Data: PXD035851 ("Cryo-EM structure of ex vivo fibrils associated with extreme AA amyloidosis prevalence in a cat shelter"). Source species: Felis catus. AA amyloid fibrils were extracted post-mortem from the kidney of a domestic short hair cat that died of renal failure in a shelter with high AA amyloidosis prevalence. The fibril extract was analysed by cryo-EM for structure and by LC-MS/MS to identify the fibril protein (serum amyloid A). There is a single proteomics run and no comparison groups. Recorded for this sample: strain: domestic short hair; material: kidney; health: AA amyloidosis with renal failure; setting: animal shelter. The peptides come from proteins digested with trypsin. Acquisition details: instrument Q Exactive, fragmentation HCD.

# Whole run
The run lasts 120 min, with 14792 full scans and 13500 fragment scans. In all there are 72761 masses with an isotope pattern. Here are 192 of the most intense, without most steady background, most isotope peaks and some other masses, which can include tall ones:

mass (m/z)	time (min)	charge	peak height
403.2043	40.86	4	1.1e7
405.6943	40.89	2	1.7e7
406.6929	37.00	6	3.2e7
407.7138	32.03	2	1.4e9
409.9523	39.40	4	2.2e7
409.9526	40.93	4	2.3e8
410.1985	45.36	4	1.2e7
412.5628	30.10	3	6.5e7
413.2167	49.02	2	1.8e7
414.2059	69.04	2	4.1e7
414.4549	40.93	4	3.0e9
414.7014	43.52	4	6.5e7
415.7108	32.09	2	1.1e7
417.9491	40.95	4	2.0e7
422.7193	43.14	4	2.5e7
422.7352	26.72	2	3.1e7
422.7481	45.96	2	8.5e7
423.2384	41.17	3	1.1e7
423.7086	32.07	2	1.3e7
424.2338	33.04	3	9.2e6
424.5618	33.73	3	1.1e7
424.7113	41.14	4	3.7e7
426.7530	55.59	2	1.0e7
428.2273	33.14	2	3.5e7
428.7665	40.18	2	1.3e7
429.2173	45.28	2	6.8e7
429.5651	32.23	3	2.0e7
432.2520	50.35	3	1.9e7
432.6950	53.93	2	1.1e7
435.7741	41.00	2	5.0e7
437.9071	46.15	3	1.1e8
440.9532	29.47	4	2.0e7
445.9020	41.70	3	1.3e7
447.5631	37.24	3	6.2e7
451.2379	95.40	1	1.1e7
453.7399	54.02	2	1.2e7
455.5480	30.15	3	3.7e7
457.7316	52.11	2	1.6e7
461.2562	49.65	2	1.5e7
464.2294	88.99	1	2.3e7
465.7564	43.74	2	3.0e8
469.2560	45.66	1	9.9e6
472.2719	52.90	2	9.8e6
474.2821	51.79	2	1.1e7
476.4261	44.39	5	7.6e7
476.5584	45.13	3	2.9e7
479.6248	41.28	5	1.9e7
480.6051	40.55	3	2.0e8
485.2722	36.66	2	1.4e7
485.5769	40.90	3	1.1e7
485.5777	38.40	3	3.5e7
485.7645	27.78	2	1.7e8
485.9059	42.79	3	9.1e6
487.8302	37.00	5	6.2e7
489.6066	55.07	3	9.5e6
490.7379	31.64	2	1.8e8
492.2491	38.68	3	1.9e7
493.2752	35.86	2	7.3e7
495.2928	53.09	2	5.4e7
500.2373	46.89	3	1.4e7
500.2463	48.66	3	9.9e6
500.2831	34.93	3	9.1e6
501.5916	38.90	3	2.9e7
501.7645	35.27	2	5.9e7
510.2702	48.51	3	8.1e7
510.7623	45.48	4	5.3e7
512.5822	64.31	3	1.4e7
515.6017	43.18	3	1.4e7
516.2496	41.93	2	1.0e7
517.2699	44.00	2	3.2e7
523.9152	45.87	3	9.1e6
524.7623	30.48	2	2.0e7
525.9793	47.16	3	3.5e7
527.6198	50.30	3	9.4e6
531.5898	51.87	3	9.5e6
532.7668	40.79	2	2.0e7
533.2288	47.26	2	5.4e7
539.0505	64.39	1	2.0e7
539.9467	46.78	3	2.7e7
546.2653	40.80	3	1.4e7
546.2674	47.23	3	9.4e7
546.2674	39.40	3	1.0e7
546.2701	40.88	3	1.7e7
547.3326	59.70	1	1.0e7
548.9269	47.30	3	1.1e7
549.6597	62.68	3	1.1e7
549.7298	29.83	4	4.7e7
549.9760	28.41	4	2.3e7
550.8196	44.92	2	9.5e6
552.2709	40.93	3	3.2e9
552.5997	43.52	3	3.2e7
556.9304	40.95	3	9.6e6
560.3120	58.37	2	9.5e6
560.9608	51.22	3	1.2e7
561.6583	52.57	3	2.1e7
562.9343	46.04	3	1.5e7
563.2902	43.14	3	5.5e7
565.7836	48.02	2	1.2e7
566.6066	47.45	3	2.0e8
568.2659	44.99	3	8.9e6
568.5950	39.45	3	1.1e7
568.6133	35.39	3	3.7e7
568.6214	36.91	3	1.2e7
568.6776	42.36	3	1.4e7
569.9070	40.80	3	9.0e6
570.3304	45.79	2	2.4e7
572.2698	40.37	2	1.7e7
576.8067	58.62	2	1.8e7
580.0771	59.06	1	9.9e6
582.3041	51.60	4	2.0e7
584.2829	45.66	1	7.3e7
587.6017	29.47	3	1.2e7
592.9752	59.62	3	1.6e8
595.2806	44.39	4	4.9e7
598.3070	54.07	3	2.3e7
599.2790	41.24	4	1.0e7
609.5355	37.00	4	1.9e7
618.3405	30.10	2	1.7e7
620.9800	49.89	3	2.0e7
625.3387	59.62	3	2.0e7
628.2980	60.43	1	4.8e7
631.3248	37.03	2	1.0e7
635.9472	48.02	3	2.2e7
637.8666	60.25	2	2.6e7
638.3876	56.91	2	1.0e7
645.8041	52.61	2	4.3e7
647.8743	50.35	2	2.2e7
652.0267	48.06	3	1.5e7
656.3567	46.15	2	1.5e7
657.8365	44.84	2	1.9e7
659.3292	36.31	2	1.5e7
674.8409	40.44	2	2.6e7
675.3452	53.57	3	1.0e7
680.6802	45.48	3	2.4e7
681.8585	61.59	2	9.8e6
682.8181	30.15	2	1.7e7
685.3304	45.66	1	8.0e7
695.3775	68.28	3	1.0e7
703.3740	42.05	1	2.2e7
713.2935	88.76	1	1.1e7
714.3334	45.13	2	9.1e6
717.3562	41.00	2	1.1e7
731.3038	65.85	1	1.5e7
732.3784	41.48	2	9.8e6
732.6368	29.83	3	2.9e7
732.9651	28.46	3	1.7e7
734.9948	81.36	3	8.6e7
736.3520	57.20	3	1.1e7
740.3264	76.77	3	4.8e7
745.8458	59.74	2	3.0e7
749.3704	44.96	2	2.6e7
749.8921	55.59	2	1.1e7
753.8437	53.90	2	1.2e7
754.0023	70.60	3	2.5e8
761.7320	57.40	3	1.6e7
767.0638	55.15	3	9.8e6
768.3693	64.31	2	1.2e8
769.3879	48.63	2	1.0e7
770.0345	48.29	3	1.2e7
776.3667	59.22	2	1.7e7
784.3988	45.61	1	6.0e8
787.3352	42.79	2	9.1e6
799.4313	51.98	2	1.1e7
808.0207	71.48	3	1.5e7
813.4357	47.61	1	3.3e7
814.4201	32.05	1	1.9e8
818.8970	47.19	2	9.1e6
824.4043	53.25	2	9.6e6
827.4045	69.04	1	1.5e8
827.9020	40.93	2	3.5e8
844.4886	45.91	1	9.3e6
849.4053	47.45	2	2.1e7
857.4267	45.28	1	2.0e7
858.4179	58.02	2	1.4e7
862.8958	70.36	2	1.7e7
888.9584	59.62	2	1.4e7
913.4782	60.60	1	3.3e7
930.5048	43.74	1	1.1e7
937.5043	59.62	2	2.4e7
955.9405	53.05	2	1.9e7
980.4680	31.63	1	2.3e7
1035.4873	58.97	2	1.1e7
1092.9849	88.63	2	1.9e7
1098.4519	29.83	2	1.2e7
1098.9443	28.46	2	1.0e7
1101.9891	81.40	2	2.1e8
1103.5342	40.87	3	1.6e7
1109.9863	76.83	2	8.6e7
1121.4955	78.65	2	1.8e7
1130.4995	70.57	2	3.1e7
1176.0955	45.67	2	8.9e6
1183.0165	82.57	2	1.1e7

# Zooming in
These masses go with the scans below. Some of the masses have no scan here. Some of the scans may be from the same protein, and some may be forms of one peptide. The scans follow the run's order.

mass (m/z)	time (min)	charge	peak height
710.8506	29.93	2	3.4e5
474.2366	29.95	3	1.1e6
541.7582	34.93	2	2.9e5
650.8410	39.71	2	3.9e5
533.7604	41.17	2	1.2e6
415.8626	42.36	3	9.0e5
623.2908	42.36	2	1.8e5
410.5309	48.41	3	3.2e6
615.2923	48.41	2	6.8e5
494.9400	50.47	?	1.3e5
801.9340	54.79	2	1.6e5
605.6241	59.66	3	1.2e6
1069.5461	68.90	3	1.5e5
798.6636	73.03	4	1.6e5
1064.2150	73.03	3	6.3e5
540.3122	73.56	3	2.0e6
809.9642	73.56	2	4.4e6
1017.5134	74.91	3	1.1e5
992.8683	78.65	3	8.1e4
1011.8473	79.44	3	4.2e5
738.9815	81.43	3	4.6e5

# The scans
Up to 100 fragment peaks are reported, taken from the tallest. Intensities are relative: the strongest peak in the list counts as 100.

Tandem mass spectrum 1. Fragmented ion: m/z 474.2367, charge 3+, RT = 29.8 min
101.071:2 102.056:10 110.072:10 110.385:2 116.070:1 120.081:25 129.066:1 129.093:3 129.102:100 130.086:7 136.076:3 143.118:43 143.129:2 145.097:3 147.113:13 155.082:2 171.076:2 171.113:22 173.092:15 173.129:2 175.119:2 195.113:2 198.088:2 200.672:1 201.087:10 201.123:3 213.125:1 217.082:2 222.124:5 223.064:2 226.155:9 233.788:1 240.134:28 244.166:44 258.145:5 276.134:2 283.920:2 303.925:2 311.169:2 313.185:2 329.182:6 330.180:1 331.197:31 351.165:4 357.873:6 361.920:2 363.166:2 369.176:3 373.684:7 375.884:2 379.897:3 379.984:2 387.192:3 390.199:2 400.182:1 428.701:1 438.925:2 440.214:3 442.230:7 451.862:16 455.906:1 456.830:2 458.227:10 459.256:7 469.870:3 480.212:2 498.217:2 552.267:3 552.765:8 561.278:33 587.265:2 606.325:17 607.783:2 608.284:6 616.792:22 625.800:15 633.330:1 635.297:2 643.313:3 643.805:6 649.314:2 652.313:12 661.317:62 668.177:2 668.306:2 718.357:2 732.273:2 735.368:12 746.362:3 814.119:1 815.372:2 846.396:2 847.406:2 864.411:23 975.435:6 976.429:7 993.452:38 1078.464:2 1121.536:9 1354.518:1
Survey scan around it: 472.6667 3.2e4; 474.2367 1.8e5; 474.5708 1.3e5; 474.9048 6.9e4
Proposed sequence: VAEKEEEFQSPK, probability 0.99
From: Inter-alpha-trypsin inhibitor heavy chain 4 (ITIH4, A0ABI7XZM6)
Annotated peaks: imm. Q 101.071, imm. E 102.056, imm. F 120.081, y1-H2O 129.102, y1-NH3 130.086, a2 143.118, y1 147.113, b2 171.113, int AE-CO 173.092, int AE 201.087, y2-H2O 226.155, int EK-H2O 240.134, y2 244.166, int EK 258.145, int FQ 276.134, int AEK-H2O 311.169, y3-H2O 313.185, int AEK 329.182, y3 331.197, int FQS 363.166, y4-NH3 442.230, int AEKE 458.227, y4 459.256, y9-H2O^2 552.267, y9-NH3^2 552.765, y9^2 561.278, y5 606.325, y10-H2O^2 616.792, y10^2 625.800, y11-H2O^2 652.313, y11^2 661.317, y6 735.368, b7 815.372, y7-H2O 846.396, y7-H2O iso1 847.406, y7 864.411, y8-H2O 975.435, y8-NH3 976.429, y8 993.452

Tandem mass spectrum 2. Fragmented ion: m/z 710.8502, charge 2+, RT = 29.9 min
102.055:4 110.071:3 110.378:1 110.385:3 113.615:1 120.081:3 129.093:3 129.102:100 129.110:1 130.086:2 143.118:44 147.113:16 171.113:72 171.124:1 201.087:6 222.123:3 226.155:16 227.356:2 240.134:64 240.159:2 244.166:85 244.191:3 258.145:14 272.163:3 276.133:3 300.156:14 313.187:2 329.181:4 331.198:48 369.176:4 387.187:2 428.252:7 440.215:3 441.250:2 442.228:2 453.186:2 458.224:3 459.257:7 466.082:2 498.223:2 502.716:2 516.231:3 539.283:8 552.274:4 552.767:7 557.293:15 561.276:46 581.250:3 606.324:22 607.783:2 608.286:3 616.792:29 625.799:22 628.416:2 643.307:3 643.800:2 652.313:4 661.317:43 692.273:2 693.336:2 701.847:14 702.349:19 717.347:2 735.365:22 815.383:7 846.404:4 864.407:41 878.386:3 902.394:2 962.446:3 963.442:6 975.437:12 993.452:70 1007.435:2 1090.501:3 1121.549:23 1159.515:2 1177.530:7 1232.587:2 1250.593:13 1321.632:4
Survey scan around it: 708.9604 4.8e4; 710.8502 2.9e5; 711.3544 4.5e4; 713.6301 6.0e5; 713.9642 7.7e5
The same neutral mass as scan 1, in a different charge state and at about the same time. Recurring here: scan 1's y4, y5, y6, y7, y8, y9^2, y10^2 and y11^2.
Proposed sequence: VAEKEEEFQSPK, probability 0.99
From: Inter-alpha-trypsin inhibitor heavy chain 4 (ITIH4, A0ABI7XZM6)
Annotated peaks: imm. E 102.055, imm. F 120.081, y1-H2O 129.102, y1-NH3 130.086, a2 143.118, y1 147.113, b2 171.113, int AE 201.087, y2-H2O 226.155, int EK-H2O 240.134, y2 244.166, int EK 258.145, a3 272.163, int FQ 276.133, b3 300.156, y3-H2O 313.187, int AEK 329.181, y3 331.198, int EKE-H2O 369.176, int EKE 387.187, b4 428.252, y4-H2O 441.250, y4-NH3 442.228, int AEKE 458.224, y4 459.257, int EKEE 516.231, b5-H2O 539.283, y9-H2O^2 552.274, y9-NH3^2 552.767, b5 557.293, y9^2 561.276, y5 606.324, y10-H2O^2 616.792, y10^2 625.799, y11-H2O^2 652.313, y11^2 661.317, prec-H2O^2 701.847, prec-H2O^2 iso1 702.349, y6 735.365, b7 815.383, y7-H2O 846.404, y7 864.407, b8 962.446, y8-H2O 975.437, y8 993.452, b9 1090.501, y9 1121.549, b10 1177.530, y10-H2O 1232.587, y10 1250.593, y11 1321.632

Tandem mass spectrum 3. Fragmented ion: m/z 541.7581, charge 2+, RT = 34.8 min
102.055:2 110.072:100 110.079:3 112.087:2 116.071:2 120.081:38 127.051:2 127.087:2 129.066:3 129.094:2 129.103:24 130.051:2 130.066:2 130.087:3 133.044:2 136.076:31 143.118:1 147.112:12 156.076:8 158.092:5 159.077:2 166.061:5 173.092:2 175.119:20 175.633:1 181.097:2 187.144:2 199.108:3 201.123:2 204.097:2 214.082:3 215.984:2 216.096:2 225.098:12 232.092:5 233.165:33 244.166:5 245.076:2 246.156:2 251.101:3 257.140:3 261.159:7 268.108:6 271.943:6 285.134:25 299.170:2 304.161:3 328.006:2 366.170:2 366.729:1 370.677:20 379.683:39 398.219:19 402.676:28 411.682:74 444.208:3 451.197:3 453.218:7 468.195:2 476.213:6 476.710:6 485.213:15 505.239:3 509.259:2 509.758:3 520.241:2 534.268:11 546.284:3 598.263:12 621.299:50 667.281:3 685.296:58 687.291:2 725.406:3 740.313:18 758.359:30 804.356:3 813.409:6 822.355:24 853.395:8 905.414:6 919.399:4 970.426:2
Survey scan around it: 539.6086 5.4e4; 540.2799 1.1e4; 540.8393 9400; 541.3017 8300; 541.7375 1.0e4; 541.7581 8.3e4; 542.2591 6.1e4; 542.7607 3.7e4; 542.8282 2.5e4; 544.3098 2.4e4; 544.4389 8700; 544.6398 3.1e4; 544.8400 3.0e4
Proposed sequence: IFHSFM(ox)ER, probability 0.99
From: Inter-alpha-trypsin inhibitor heavy chain 4 (ITIH4, A0ABI7XZM6)
Annotated peaks: imm. E 102.055, imm. H 110.072, imm. R-NH3 112.087, imm. F 120.081, y1-NH3 158.092, y1 175.119, int HS 225.098, a2 233.165, int FH-CO 257.140, b2 261.159, int FH 285.134, y2 304.161, y6-CH4SO^2 379.683, b3 398.219, y6-H2O^2 402.676, y6^2 411.682, y3 451.197, y7-CH4SO^2 453.218, y7-H2O^2 476.213, y7^2 485.213, prec-CH4SO^2 509.758, y4-CH4SO 534.268, y4 598.263, y5-CH4SO 621.299, y5-H2O 667.281, y5 685.296, y6-CH4SO 758.359, y6 822.355

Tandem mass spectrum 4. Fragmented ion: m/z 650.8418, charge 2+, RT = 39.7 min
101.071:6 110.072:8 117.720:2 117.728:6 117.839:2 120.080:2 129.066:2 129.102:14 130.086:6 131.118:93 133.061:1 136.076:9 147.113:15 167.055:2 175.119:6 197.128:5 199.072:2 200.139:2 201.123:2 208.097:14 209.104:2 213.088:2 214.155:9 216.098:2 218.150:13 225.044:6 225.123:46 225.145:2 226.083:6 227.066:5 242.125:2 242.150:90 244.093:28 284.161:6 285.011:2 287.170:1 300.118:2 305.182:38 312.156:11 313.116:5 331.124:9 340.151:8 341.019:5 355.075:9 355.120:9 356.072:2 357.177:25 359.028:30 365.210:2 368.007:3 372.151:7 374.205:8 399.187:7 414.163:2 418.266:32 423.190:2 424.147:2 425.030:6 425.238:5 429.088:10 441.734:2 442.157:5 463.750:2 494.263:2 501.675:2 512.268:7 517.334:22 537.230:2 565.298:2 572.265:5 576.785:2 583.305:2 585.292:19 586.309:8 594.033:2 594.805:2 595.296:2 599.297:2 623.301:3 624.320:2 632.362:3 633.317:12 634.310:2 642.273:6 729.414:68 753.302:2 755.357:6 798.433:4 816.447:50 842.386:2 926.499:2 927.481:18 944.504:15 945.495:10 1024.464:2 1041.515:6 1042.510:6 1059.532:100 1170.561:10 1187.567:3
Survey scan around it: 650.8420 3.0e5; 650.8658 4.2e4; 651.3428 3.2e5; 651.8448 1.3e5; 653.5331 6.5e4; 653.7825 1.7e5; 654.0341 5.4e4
Proposed sequence: LQDQSPDVLSAK, probability 0.99
From: Inter-alpha-trypsin inhibitor heavy chain 4 (ITIH4, A0ABI7XZM6)
Annotated peaks: imm. Q 101.071, y1-H2O 129.102, y1-NH3 130.086, y1 147.113, y2-H2O 200.139, y2-NH3 201.123, int PD 213.088, a2 214.155, int QS 216.098, y2 218.150, b2-NH3 225.123, b2 242.150, int QD 244.093, y3-H2O 287.170, int SPD 300.118, y3 305.182, int PDV 312.156, int DQS-H2O 313.116, int DQS 331.124, b3-NH3 340.151, b3 357.177, y7^2 365.210, int QDQ 372.151, int SPDV 399.187, y4 418.266, int PDVL 425.238, y9-H2O^2 463.750, int PDVLS 512.268, y5 517.334, b5 572.265, int PDVLSA 583.305, y11-H2O^2 585.292, y6 632.362, y7 729.414, y8-H2O 798.433, y8 816.447, y9-H2O 926.499, y9-NH3 927.481, y9 944.504, y10-H2O 1041.515, y10-NH3 1042.510, y10 1059.532, y11-NH3 1170.561

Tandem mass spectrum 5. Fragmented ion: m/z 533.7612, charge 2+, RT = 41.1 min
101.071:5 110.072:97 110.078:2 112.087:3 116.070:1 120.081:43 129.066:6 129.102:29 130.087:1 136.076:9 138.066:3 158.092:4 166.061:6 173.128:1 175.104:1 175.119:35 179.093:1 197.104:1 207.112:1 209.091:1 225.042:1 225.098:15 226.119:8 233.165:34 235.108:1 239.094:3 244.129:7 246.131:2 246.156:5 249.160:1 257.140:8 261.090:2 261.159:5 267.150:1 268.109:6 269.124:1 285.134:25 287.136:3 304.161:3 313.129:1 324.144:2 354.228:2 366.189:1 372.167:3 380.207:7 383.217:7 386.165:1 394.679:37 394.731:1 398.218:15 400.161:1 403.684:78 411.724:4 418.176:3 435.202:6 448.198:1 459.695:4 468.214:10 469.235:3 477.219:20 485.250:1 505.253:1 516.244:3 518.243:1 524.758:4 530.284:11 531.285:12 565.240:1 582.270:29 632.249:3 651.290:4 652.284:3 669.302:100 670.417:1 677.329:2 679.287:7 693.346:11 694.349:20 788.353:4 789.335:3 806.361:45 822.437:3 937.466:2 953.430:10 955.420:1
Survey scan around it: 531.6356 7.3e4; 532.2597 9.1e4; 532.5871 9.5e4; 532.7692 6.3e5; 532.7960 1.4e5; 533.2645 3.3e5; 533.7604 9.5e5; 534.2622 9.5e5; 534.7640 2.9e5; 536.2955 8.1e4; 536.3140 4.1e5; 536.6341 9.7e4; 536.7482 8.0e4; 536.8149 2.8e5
Compared with scan 3, the neutral mass is about 15.99 Da lighter. Shared peaks include scan 3's b2, b3, y1 and y2. Moved by the same mass, divided by the ion's charge: that scan's y3 to 435.202, y4 to 582.270, y5 to 669.302, y6 to 806.361, y6^2 to 403.684.
Proposed sequence: IFHSFMER, probability 0.99
From: Inter-alpha-trypsin inhibitor heavy chain 4 (ITIH4, A0ABI7XZM6)
Annotated peaks: imm. H 110.072, imm. R-NH3 112.087, imm. F 120.081, y1-NH3 158.092, y1 175.119, int HS-CO 197.104, int SF-CO 207.112, int HS 225.098, a2 233.165, int SF 235.108, int FH-CO 257.140, int ME 261.090, b2 261.159, int FH 285.134, y2-NH3 287.136, y2 304.161, int FHS 372.167, b3-H2O 380.207, y6-H2O^2 394.679, b3 398.218, y6^2 403.684, y3-NH3 418.176, y3 435.202, y7-H2O^2 468.214, y7^2 477.219, b4 485.250, prec-H2O^2 524.758, y4-NH3 565.240, y4 582.270, y5-H2O 651.290, y5 669.302, y6-H2O 788.353, y6-NH3 789.335, y6 806.361, y7 953.430

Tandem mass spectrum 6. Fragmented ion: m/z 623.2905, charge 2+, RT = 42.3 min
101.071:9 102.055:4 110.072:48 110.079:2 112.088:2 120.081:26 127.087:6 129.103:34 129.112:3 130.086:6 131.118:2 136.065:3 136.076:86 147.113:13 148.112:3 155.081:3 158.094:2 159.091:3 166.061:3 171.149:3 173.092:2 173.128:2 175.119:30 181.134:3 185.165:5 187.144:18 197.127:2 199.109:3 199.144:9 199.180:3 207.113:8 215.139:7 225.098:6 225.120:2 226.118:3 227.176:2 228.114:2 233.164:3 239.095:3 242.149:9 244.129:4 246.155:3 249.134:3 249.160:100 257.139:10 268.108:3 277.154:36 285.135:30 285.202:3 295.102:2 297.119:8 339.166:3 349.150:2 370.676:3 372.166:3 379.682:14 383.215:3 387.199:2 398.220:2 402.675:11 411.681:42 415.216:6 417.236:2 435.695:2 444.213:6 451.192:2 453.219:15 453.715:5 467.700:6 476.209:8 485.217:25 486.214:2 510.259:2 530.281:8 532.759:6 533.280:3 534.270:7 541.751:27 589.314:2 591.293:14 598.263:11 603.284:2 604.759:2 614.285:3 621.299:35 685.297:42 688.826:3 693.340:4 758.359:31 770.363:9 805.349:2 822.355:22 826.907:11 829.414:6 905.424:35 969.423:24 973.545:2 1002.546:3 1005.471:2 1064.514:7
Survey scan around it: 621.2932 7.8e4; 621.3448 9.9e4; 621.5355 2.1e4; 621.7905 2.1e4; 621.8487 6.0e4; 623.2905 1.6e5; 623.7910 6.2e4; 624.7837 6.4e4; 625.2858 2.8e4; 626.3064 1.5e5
Compared with scan 3, the neutral mass is about 163.06 Da heavier. Recurring here: scan 3's y1, y3, y4, y5, y6, y6^2 and y7^2.
Proposed sequence: YIFHSFM(ox)ER, probability 0.99
From: Inter-alpha-trypsin inhibitor heavy chain 4 (ITIH4, A0ABI7XZM6)
Annotated peaks: imm. E 102.055, imm. H 110.072, imm. R-NH3 112.088, imm. F 120.081, imm. R 129.112, imm. Y 136.076, y1-NH3 158.094, y1 175.119, int HS 225.098, a2 249.160, int FH-CO 257.139, b2 277.154, int FH 285.135, int FHS 372.166, y6-CH4SO^2 379.682, y3-CH4SO 387.199, int IFH 398.220, y6-H2O^2 402.675, y6^2 411.681, y3 451.192, y7-CH4SO^2 453.219, y7-H2O^2 476.209, y7^2 485.217, y4-CH4SO 534.270, prec-CH4SO^2 591.293, y4 598.263, prec-H2O^2 614.285, y5-CH4SO 621.299, y5 685.297, y6-CH4SO 758.359, y6 822.355, y7-CH4SO 905.424, y7 969.423

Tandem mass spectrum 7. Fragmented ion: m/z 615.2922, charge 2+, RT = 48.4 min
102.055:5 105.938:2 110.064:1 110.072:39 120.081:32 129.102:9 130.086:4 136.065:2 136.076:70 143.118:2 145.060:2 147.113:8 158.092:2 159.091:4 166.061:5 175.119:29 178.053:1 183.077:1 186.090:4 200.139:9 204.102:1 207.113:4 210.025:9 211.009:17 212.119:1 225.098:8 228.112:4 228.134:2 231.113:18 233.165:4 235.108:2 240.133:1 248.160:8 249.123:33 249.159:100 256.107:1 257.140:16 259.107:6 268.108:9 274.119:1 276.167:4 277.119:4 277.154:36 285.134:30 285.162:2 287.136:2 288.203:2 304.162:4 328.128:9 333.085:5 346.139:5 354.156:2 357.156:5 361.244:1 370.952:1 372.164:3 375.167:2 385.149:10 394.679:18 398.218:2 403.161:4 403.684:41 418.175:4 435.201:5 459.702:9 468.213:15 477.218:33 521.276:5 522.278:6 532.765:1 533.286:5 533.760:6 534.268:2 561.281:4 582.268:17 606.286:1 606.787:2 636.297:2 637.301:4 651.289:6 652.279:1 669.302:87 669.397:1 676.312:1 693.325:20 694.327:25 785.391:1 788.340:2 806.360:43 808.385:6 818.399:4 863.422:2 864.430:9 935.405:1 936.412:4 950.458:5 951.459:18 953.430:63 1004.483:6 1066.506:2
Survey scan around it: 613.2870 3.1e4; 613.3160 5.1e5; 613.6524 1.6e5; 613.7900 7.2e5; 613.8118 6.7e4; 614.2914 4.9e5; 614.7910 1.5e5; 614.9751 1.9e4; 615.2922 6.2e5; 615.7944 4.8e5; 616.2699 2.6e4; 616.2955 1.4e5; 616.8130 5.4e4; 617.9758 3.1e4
Compared with scan 6, this peptide measures about 16.00 Da lighter. The peaks in common include scan 6's b2 and y1. Shifted by that mass, divided by the ion's charge: scan 6's y3 to 435.201, y4 to 582.268, y5 to 669.302, y6 to 806.360, y6^2 to 403.684.
Proposed sequence: YIFHSFMER, probability 0.99
From: Inter-alpha-trypsin inhibitor heavy chain 4 (ITIH4, A0ABI7XZM6)
Annotated peaks: imm. E 102.055, imm. H 110.072, imm. F 120.081, imm. Y 136.076, y1-NH3 158.092, y1 175.119, int SF-CO 207.113, int HS 225.098, int SF 235.108, a2 249.159, int FH-CO 257.140, b2 277.154, int FH 285.134, y2-NH3 287.136, y2 304.162, int FHS-H2O 354.156, int FHS 372.164, y6-H2O^2 394.679, int IFH 398.218, y6^2 403.684, y3-NH3 418.175, y3 435.201, y7-H2O^2 468.213, y7^2 477.218, a4 533.286, y8^2 533.760, b4 561.281, y4 582.268, prec-H2O^2 606.286, prec-H2O^2 iso1 606.787, y5-H2O 651.289, y5-NH3 652.279, y5 669.302, y6 806.360, y7 953.430, y8 1066.506

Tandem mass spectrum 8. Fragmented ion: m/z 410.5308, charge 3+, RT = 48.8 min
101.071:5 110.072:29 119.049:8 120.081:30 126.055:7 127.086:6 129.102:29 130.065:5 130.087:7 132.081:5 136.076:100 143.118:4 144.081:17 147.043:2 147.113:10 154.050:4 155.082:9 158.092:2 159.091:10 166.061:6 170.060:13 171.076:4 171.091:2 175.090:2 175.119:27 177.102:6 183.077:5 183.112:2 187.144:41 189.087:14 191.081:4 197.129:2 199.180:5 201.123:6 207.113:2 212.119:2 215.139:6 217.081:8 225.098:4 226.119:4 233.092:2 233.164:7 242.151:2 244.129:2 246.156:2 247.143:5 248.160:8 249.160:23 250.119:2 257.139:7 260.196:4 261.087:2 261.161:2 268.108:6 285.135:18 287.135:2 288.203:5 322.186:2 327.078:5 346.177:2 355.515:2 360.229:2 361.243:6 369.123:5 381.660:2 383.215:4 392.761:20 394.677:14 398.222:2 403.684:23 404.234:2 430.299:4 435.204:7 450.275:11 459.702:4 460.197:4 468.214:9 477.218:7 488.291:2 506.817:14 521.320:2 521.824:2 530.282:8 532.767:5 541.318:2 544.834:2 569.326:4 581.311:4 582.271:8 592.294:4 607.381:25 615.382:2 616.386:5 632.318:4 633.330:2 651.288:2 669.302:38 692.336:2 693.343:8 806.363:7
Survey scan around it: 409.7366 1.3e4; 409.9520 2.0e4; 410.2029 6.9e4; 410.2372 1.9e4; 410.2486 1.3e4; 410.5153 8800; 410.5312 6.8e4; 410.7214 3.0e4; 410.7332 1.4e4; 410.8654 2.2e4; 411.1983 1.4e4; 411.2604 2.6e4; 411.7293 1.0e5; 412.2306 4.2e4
Same neutral mass as scan 7, at another charge and at about the same time. Recurring here: scan 7's y1, y3, y4, y5, y6, y6^2 and y7^2.
Proposed sequence: YIFHSFMER, probability 0.99
From: Inter-alpha-trypsin inhibitor heavy chain 4 (ITIH4, A0ABI7XZM6)
Annotated peaks: imm. H 110.072, imm. F 120.081, imm. Y 136.076, y1-NH3 158.092, y1 175.119, a2 249.160, y2-NH3 287.135, y6-H2O^2 394.677, y6^2 403.684, y3 435.204, y7-H2O^2 468.214, y7^2 477.218, y4 582.271, y5-H2O 651.288, y5 669.302, y6 806.363

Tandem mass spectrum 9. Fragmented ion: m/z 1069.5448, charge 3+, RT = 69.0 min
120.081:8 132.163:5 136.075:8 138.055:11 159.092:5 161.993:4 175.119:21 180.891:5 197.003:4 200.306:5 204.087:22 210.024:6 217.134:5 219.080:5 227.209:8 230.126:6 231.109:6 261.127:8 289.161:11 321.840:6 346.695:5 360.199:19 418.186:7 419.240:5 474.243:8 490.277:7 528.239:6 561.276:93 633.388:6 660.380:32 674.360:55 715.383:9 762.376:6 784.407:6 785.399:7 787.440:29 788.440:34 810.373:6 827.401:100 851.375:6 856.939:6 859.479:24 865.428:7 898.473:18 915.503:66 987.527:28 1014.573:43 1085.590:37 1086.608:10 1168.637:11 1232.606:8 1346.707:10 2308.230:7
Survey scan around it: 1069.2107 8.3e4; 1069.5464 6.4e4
Proposed sequence: RYVAGIQAQGGTNINDAMLM(ox)AVQLLSNANR at M+1, probability 0.55; else RYVAGIQAQGGTNINDAM(ox)LMAVQLLSNANR at M+1, probability 0.45
Too few site-determining ions to place the modification firmly.
From: Inter-alpha-trypsin inhibitor heavy chain 4 (ITIH4, A0ABI7XZM6)
Annotated peaks (first sequence): imm. Y 136.075, y1 175.119, int M(ox)A 219.080, int LM(ox) 261.127, y2 289.161, y3 360.199, b3 419.240, y4 474.243, b4 490.277, y5 561.276, b6 660.380, y6 674.360, b14^2 715.383, y7 787.440, b7 788.440, b8 859.479, b17^2 865.428, y8-NH3 898.473, y8 915.503, b9 987.527, y9 1014.573, y10 1085.590, y11-CH4SO 1168.637

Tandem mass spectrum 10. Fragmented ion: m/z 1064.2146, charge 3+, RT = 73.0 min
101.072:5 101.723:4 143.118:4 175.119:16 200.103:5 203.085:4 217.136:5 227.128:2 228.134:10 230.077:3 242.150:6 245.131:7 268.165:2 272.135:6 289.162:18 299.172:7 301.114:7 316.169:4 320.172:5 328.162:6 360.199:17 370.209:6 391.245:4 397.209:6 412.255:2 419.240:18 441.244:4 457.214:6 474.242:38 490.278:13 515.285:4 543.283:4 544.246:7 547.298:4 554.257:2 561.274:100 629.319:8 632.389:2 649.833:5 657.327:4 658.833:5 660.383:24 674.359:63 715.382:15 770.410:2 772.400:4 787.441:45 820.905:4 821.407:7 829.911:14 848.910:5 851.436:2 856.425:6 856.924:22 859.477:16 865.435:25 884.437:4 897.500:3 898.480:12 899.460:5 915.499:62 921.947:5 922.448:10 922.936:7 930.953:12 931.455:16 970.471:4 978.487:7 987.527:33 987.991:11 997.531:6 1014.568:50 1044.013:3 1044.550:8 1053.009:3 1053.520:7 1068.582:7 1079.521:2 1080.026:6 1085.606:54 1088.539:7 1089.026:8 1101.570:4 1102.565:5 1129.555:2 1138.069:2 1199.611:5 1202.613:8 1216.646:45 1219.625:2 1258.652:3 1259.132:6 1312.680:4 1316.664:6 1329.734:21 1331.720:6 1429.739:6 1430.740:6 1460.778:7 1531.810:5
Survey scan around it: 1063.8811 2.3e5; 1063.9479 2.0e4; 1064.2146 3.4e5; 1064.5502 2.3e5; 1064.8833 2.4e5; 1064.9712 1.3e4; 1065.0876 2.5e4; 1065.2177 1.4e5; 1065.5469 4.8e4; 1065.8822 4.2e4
Proposed sequence: RYVAGIQAQGGTNINDAMLMAVQLLSNANR at M+1, probability 0.99
From: Inter-alpha-trypsin inhibitor heavy chain 4 (ITIH4, A0ABI7XZM6)
Annotated peaks: imm. Q 101.072, y1 175.119, int QA 200.103, int AM 203.085, int ML-CO 217.136, int NI 228.134, int ND 230.077, int IQ 242.150, int ML 245.131, y2-NH3 272.135, y2 289.162, int GIQ 299.172, int NDA 301.114, int AML 316.169, b2 320.172, int QAQ 328.162, y3 360.199, int AGIQ 370.209, a3 391.245, int AVQL 412.255, b3 419.240, int IQAQ 441.244, y4-NH3 457.214, y4 474.242, b4 490.278, y5-NH3 544.246, b5 547.298, y5 561.274, a6 632.389, b13-H2O^2 649.833, y6-NH3 657.327, b13^2 658.833, b6 660.383, y6 674.359, b14^2 715.382, y7-NH3 770.410, b15^2 772.400, y7 787.441, b16-H2O^2 820.905, b16-NH3^2 821.407, b16^2 829.911, b17-H2O^2 856.425, b17-NH3^2 856.924, b8 859.477, b17^2 865.435, y8-NH3 898.480, y8 915.499, b18-H2O^2 921.947, b18-NH3^2 922.448, b18^2 930.953, b18^2 iso1 931.455, b19-H2O^2 978.487, b9 987.527, y9-NH3 997.531, y9 1014.568, b20-H2O^2 1044.013, b10 1044.550, b20^2 1053.009, y10-NH3 1068.582, b21-H2O^2 1079.521, b21-NH3^2 1080.026, y10 1085.606, b21^2 1088.539, b11 1101.570, b11 iso1 1102.565, b22-NH3^2 1129.555, b22^2 1138.069, y11-NH3 1199.611, y11 1216.646, b24^2 1258.652, b13 1316.664, y12 1329.734, b14 1429.739, b14 iso1 1430.740, y13 1460.778, y14 1531.810

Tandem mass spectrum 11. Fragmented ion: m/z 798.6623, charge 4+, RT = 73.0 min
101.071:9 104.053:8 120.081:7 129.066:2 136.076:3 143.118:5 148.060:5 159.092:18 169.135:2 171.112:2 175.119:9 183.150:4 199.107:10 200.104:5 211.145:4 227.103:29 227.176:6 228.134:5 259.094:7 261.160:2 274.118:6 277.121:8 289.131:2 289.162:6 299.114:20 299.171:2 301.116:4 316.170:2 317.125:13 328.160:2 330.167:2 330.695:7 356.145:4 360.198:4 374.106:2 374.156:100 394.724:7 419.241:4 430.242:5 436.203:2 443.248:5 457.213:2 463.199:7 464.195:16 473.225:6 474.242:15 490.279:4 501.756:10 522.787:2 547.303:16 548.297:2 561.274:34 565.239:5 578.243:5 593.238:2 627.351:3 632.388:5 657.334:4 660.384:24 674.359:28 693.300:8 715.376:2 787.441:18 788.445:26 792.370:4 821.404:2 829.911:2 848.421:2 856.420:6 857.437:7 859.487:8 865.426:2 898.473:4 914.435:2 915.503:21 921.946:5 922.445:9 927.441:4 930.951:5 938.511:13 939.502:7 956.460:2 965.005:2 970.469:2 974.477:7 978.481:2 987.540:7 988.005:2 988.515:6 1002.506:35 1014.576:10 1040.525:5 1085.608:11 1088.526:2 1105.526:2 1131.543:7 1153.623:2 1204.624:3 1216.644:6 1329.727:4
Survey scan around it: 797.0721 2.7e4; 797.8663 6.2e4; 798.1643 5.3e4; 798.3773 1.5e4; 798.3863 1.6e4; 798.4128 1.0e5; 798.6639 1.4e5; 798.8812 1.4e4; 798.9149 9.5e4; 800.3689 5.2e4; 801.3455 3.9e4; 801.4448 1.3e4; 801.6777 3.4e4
Proposed sequence: RYVAGIQAQGGTNINDAMLMAVQLLSNANR at M+2, probability 0.99
From: Inter-alpha-trypsin inhibitor heavy chain 4 (ITIH4, A0ABI7XZM6)
Annotated peaks: imm. Q 101.071, imm. M 104.053, int AG 129.066, imm. Y 136.076, int VA-CO 143.118, int VA 171.112, y1 175.119, int QA 200.104, int LL 227.176, int NI 228.134, y2 289.162, int GIQ 299.171, int NDA 301.116, int AML 316.170, int QAQ 328.160, b6^2 330.695, y3 360.198, b7^2 394.724, b3 419.241, b8^2 430.242, y4-NH3 457.213, y4 474.242, b4 490.279, b10^2 522.787, b5 547.303, y5 561.274, a6 632.388, y6-NH3 657.334, b6 660.384, y6 674.359, b14^2 715.376, y7 787.441, b7 788.445, b16-NH3^2 821.404, b16^2 829.911, b17-H2O^2 856.420, b8 859.487, b17^2 865.426, y8-NH3 898.473, y8 915.503, b18-H2O^2 921.946, b18-NH3^2 922.445, b18^2 930.951, b19-H2O^2 978.481, b9 987.540, y9 1014.576, y10 1085.608, b21^2 1088.526, y11 1216.644, y12 1329.727

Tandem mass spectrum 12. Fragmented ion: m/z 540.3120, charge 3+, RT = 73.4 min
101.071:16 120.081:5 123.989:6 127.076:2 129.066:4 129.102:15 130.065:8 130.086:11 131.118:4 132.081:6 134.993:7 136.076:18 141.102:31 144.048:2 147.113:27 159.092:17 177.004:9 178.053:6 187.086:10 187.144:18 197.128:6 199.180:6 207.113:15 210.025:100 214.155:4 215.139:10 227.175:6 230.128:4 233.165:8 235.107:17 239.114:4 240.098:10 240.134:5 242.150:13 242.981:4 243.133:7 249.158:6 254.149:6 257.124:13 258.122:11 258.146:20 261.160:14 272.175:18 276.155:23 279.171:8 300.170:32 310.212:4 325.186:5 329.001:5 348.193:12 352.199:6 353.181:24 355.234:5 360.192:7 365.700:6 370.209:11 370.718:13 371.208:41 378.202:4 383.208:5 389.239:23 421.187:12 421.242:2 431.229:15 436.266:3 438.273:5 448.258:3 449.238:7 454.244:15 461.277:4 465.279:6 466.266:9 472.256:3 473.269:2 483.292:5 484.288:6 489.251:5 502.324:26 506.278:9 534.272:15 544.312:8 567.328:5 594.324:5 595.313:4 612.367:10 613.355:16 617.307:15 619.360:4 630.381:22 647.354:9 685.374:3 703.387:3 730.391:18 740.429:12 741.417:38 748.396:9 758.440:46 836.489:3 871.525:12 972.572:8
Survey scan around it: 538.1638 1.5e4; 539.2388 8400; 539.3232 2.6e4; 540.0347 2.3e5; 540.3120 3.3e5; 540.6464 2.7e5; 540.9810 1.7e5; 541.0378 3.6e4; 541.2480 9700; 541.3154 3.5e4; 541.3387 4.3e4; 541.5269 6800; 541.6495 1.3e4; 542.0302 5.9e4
Proposed sequence: LWAYLTIQQLLEK, probability 0.99
From: Inter-alpha-trypsin inhibitor heavy chain 4 (ITIH4, A0ABI7XZM6)
Annotated peaks: imm. Q 101.071, y1-H2O 129.102, y1-NH3 130.086, imm. Y 136.076, y1 147.113, imm. W 159.092, int LT-CO 187.144, int LT-H2O 197.128, int LL-CO 199.180, int AY-CO 207.113, int IQ-CO 214.155, int LT 215.139, int LL 227.175, int WA-CO 230.128, int AY 235.107, int IQ 242.150, int LE 243.133, int QQ 257.124, int WA 258.122, y2-H2O 258.146, a2 272.175, y2 276.155, b2 300.170, int AYL 348.193, int QLL 355.234, int YLT-H2O 360.192, int IQQ 370.209, y6-H2O^2 370.718, b3 371.208, int YLT 378.202, y3 389.239, int WAY 421.187, y7^2 436.266, int AYLT 449.238, int IQQL 483.292, y4 502.324, a4 506.278, b4 534.272, y5-H2O 612.367, y5-NH3 613.355, a5 619.360, y5 630.381, b5 647.354, b6-H2O 730.391, y6-H2O 740.429, y6-NH3 741.417, b6 748.396, y6 758.440, y7 871.525, y8 972.572

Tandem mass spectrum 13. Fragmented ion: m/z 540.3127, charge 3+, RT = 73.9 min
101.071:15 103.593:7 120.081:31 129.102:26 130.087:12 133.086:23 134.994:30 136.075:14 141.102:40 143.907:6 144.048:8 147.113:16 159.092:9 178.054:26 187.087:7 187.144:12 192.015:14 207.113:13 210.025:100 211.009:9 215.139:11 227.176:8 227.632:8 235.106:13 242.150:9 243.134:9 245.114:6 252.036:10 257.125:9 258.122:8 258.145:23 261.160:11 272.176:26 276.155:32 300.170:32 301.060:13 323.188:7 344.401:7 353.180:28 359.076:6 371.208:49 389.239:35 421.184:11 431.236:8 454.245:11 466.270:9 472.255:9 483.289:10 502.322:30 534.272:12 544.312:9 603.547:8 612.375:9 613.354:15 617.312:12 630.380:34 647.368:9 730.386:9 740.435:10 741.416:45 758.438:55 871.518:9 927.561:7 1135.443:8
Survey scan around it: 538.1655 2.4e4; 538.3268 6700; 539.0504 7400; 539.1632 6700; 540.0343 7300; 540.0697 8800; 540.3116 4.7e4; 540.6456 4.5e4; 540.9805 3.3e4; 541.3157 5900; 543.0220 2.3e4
The same precursor as scan 12. Shared peaks include scan 12's b4, y1, y2, y3, y4, y5, y6 and y7.
Proposed sequence: LWAYLTIQQLLEK, probability 0.99
From: Inter-alpha-trypsin inhibitor heavy chain 4 (ITIH4, A0ABI7XZM6)
Annotated peaks: imm. Q 101.071, y1-H2O 129.102, y1-NH3 130.087, imm. Y 136.075, y1 147.113, imm. W 159.092, int LT-CO 187.144, int AY-CO 207.113, int LT 215.139, int LL 227.176, int AY 235.106, int IQ 242.150, int LE 243.134, int QQ 257.125, int WA 258.122, y2-H2O 258.145, a2 272.176, y2 276.155, b2 300.170, b3 371.208, y3 389.239, int WAY 421.184, int IQQL 483.289, y4 502.322, b4 534.272, y5-H2O 612.375, y5-NH3 613.354, y5 630.380, b6-H2O 730.386, y6-H2O 740.435, y6-NH3 741.416, y6 758.438, y7 871.518

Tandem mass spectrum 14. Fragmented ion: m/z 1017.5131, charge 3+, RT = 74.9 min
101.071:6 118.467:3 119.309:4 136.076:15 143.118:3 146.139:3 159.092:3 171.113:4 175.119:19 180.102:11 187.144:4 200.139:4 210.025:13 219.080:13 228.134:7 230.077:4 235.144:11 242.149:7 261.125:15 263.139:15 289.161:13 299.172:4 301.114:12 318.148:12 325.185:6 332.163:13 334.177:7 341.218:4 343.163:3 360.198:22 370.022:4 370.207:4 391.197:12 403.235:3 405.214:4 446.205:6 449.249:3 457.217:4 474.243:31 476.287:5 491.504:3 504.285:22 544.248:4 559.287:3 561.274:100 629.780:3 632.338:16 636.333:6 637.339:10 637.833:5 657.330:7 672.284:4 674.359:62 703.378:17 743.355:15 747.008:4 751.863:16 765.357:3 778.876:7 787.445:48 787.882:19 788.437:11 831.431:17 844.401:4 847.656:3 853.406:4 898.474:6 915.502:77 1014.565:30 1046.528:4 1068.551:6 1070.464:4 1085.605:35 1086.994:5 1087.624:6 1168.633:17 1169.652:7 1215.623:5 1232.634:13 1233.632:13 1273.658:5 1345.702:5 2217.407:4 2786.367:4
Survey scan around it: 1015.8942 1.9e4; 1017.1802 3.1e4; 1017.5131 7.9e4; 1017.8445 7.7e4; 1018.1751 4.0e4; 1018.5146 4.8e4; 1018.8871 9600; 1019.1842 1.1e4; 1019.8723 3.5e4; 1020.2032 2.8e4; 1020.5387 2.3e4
Proposed sequence: YVAGIQAQGGTNINDAMLM(ox)AVQLLSNANR at M+1, probability 0.98
From: Inter-alpha-trypsin inhibitor heavy chain 4 (ITIH4, A0ABI7XZM6)
Annotated peaks: imm. Q 101.071, imm. Y 136.076, int VA-CO 143.118, int VA 171.113, y1 175.119, int NI-CO 200.139, int M(ox)A 219.080, int NI 228.134, int ND 230.077, a2 235.144, int IQ 242.149, int LM(ox) 261.125, b2 263.139, y2 289.161, int GIQ 299.172, int NDA 301.114, int M(ox)AV 318.148, int LM(ox)A 332.163, b3 334.177, int VQL 341.218, int IND 343.163, y3 360.198, int AGIQ 370.207, b4 391.197, int M(ox)AVQ 446.205, y8-H2O^2 449.249, y4-NH3 457.217, y4 474.243, a5 476.287, b5 504.285, y5-NH3 544.248, y5 561.274, b6 632.338, y6-NH3 657.330, y6 674.359, b7 703.378, y7 787.445, b8 831.431, y8-NH3 898.474, y8 915.502, y9 1014.565, b11 1046.528, y10 1085.605, y11-NH3 1215.623, y11 1232.634, y11 iso1 1233.632, b13 1273.658

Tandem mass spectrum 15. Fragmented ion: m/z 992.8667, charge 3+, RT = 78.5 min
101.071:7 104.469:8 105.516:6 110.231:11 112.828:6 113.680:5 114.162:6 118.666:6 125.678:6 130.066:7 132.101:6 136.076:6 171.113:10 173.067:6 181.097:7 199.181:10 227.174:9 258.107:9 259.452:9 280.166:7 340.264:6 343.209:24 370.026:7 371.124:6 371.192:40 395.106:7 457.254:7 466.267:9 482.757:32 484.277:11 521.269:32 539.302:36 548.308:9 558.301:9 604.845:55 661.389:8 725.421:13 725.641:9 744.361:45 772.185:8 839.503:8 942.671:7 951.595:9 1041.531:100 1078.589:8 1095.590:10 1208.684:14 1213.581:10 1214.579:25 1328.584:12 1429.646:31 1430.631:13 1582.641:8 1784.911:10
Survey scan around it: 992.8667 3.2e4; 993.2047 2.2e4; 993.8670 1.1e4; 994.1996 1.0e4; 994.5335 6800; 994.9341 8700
Proposed sequence: QELLPAGSVSLIILLTDGDPTVGETNPAR, probability 0.90
From: Inter-alpha-trypsin inhibitor heavy chain 4 (ITIH4, A0ABI7XZM6)
Annotated peaks: a1 101.071, int LL-CO 199.181, int LL 227.174, b2 258.107, y3 343.209, b3 371.192, y4 457.254, b4-H2O 466.267, b4 484.277, y10^2 521.269, y5 558.301, y7 744.361, y10 1041.531, b11-NH3 1078.589, b11 1095.590, b12 1208.684, y12 1213.581, y13 1328.584, y14 1429.646

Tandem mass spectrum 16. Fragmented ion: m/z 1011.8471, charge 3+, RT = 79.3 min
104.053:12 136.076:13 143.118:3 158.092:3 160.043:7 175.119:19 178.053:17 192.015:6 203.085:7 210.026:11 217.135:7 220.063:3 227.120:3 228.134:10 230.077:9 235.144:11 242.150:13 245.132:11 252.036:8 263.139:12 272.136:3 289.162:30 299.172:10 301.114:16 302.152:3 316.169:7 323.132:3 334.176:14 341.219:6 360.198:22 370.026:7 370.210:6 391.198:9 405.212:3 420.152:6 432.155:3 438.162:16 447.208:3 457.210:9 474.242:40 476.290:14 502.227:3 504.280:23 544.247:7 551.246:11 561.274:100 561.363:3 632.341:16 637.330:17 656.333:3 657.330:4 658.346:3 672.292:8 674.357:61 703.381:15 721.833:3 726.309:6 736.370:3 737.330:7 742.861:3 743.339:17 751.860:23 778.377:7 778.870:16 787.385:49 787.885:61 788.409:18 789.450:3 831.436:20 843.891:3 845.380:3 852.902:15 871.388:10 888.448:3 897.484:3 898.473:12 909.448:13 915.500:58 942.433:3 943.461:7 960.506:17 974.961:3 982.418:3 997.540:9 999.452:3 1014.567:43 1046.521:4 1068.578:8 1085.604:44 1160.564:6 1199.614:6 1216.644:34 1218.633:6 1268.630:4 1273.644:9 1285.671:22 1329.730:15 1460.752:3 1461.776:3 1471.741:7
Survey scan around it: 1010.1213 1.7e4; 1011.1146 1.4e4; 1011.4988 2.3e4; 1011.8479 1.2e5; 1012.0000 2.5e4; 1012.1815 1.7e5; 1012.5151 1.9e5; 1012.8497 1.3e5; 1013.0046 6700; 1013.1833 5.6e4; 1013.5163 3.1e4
Proposed sequence: YVAGIQAQGGTNINDAMLMAVQLLSNANR, probability 0.99
From: Inter-alpha-trypsin inhibitor heavy chain 4 (ITIH4, A0ABI7XZM6)
Annotated peaks: imm. M 104.053, imm. Y 136.076, y1-NH3 158.092, y1 175.119, int AM 203.085, int ML-CO 217.135, int NI 228.134, int ND 230.077, a2 235.144, int IQ 242.150, int ML 245.132, b2 263.139, y2-NH3 272.136, y2 289.162, int GIQ 299.172, int NDA 301.114, int MAV 302.152, b3-H2O 316.169, b3 334.176, int VQL 341.219, y3 360.198, int AGIQ 370.210, b4 391.198, int NDAM 432.155, int AMLM 447.208, y4-NH3 457.210, y4 474.242, b5 504.280, y5-NH3 544.247, y5 561.274, b6 632.341, y6-NH3 657.330, y6 674.357, b7 703.381, b8 831.436, b9 888.448, y8-H2O 897.484, y8-NH3 898.473, y8 915.500, y9-NH3 997.540, y9 1014.567, b11 1046.521, y10-NH3 1068.578, y10 1085.604, b12 1160.564, y11-NH3 1199.614, y11 1216.644, b13 1273.644, y12 1329.730

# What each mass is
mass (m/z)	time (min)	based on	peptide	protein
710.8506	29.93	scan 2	VAEKEEEFQSPK	ITIH4
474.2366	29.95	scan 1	VAEKEEEFQSPK	ITIH4
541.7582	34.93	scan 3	IFHSFM(ox)ER	ITIH4
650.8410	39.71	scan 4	LQDQSPDVLSAK	ITIH4
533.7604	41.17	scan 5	IFHSFMER	ITIH4
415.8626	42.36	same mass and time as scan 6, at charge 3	YIFHSFM(ox)ER	ITIH4
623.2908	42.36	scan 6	YIFHSFM(ox)ER	ITIH4
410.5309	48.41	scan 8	YIFHSFMER	ITIH4
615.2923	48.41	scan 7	YIFHSFMER	ITIH4
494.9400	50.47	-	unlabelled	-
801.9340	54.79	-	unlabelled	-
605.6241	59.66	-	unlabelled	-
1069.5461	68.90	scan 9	RYVAGIQAQGGTNINDAMLM(ox)AVQLLSNANR at M+1 (site uncertain)	ITIH4
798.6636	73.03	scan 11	RYVAGIQAQGGTNINDAMLMAVQLLSNANR at M+2	ITIH4
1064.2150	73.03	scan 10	RYVAGIQAQGGTNINDAMLMAVQLLSNANR at M+1	ITIH4
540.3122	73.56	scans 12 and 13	LWAYLTIQQLLEK	ITIH4
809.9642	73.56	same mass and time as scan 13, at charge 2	LWAYLTIQQLLEK	ITIH4
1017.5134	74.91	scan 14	YVAGIQAQGGTNINDAMLM(ox)AVQLLSNANR at M+1	ITIH4
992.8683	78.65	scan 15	QELLPAGSVSLIILLTDGDPTVGETNPAR	ITIH4
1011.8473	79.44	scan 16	YVAGIQAQGGTNINDAMLMAVQLLSNANR	ITIH4
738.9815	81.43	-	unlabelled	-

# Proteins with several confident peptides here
- Scans 1, 2, 3, 4, 5, 6, 7, 8, 9, 10, 11, 12, 13, 14, 15 and 16: 8 peptides of Inter-alpha-trypsin inhibitor heavy chain 4 (ITIH4, A0ABI7XZM6). These scans cover residues 393-451, 551-562 and 580-613 of its 988 residues.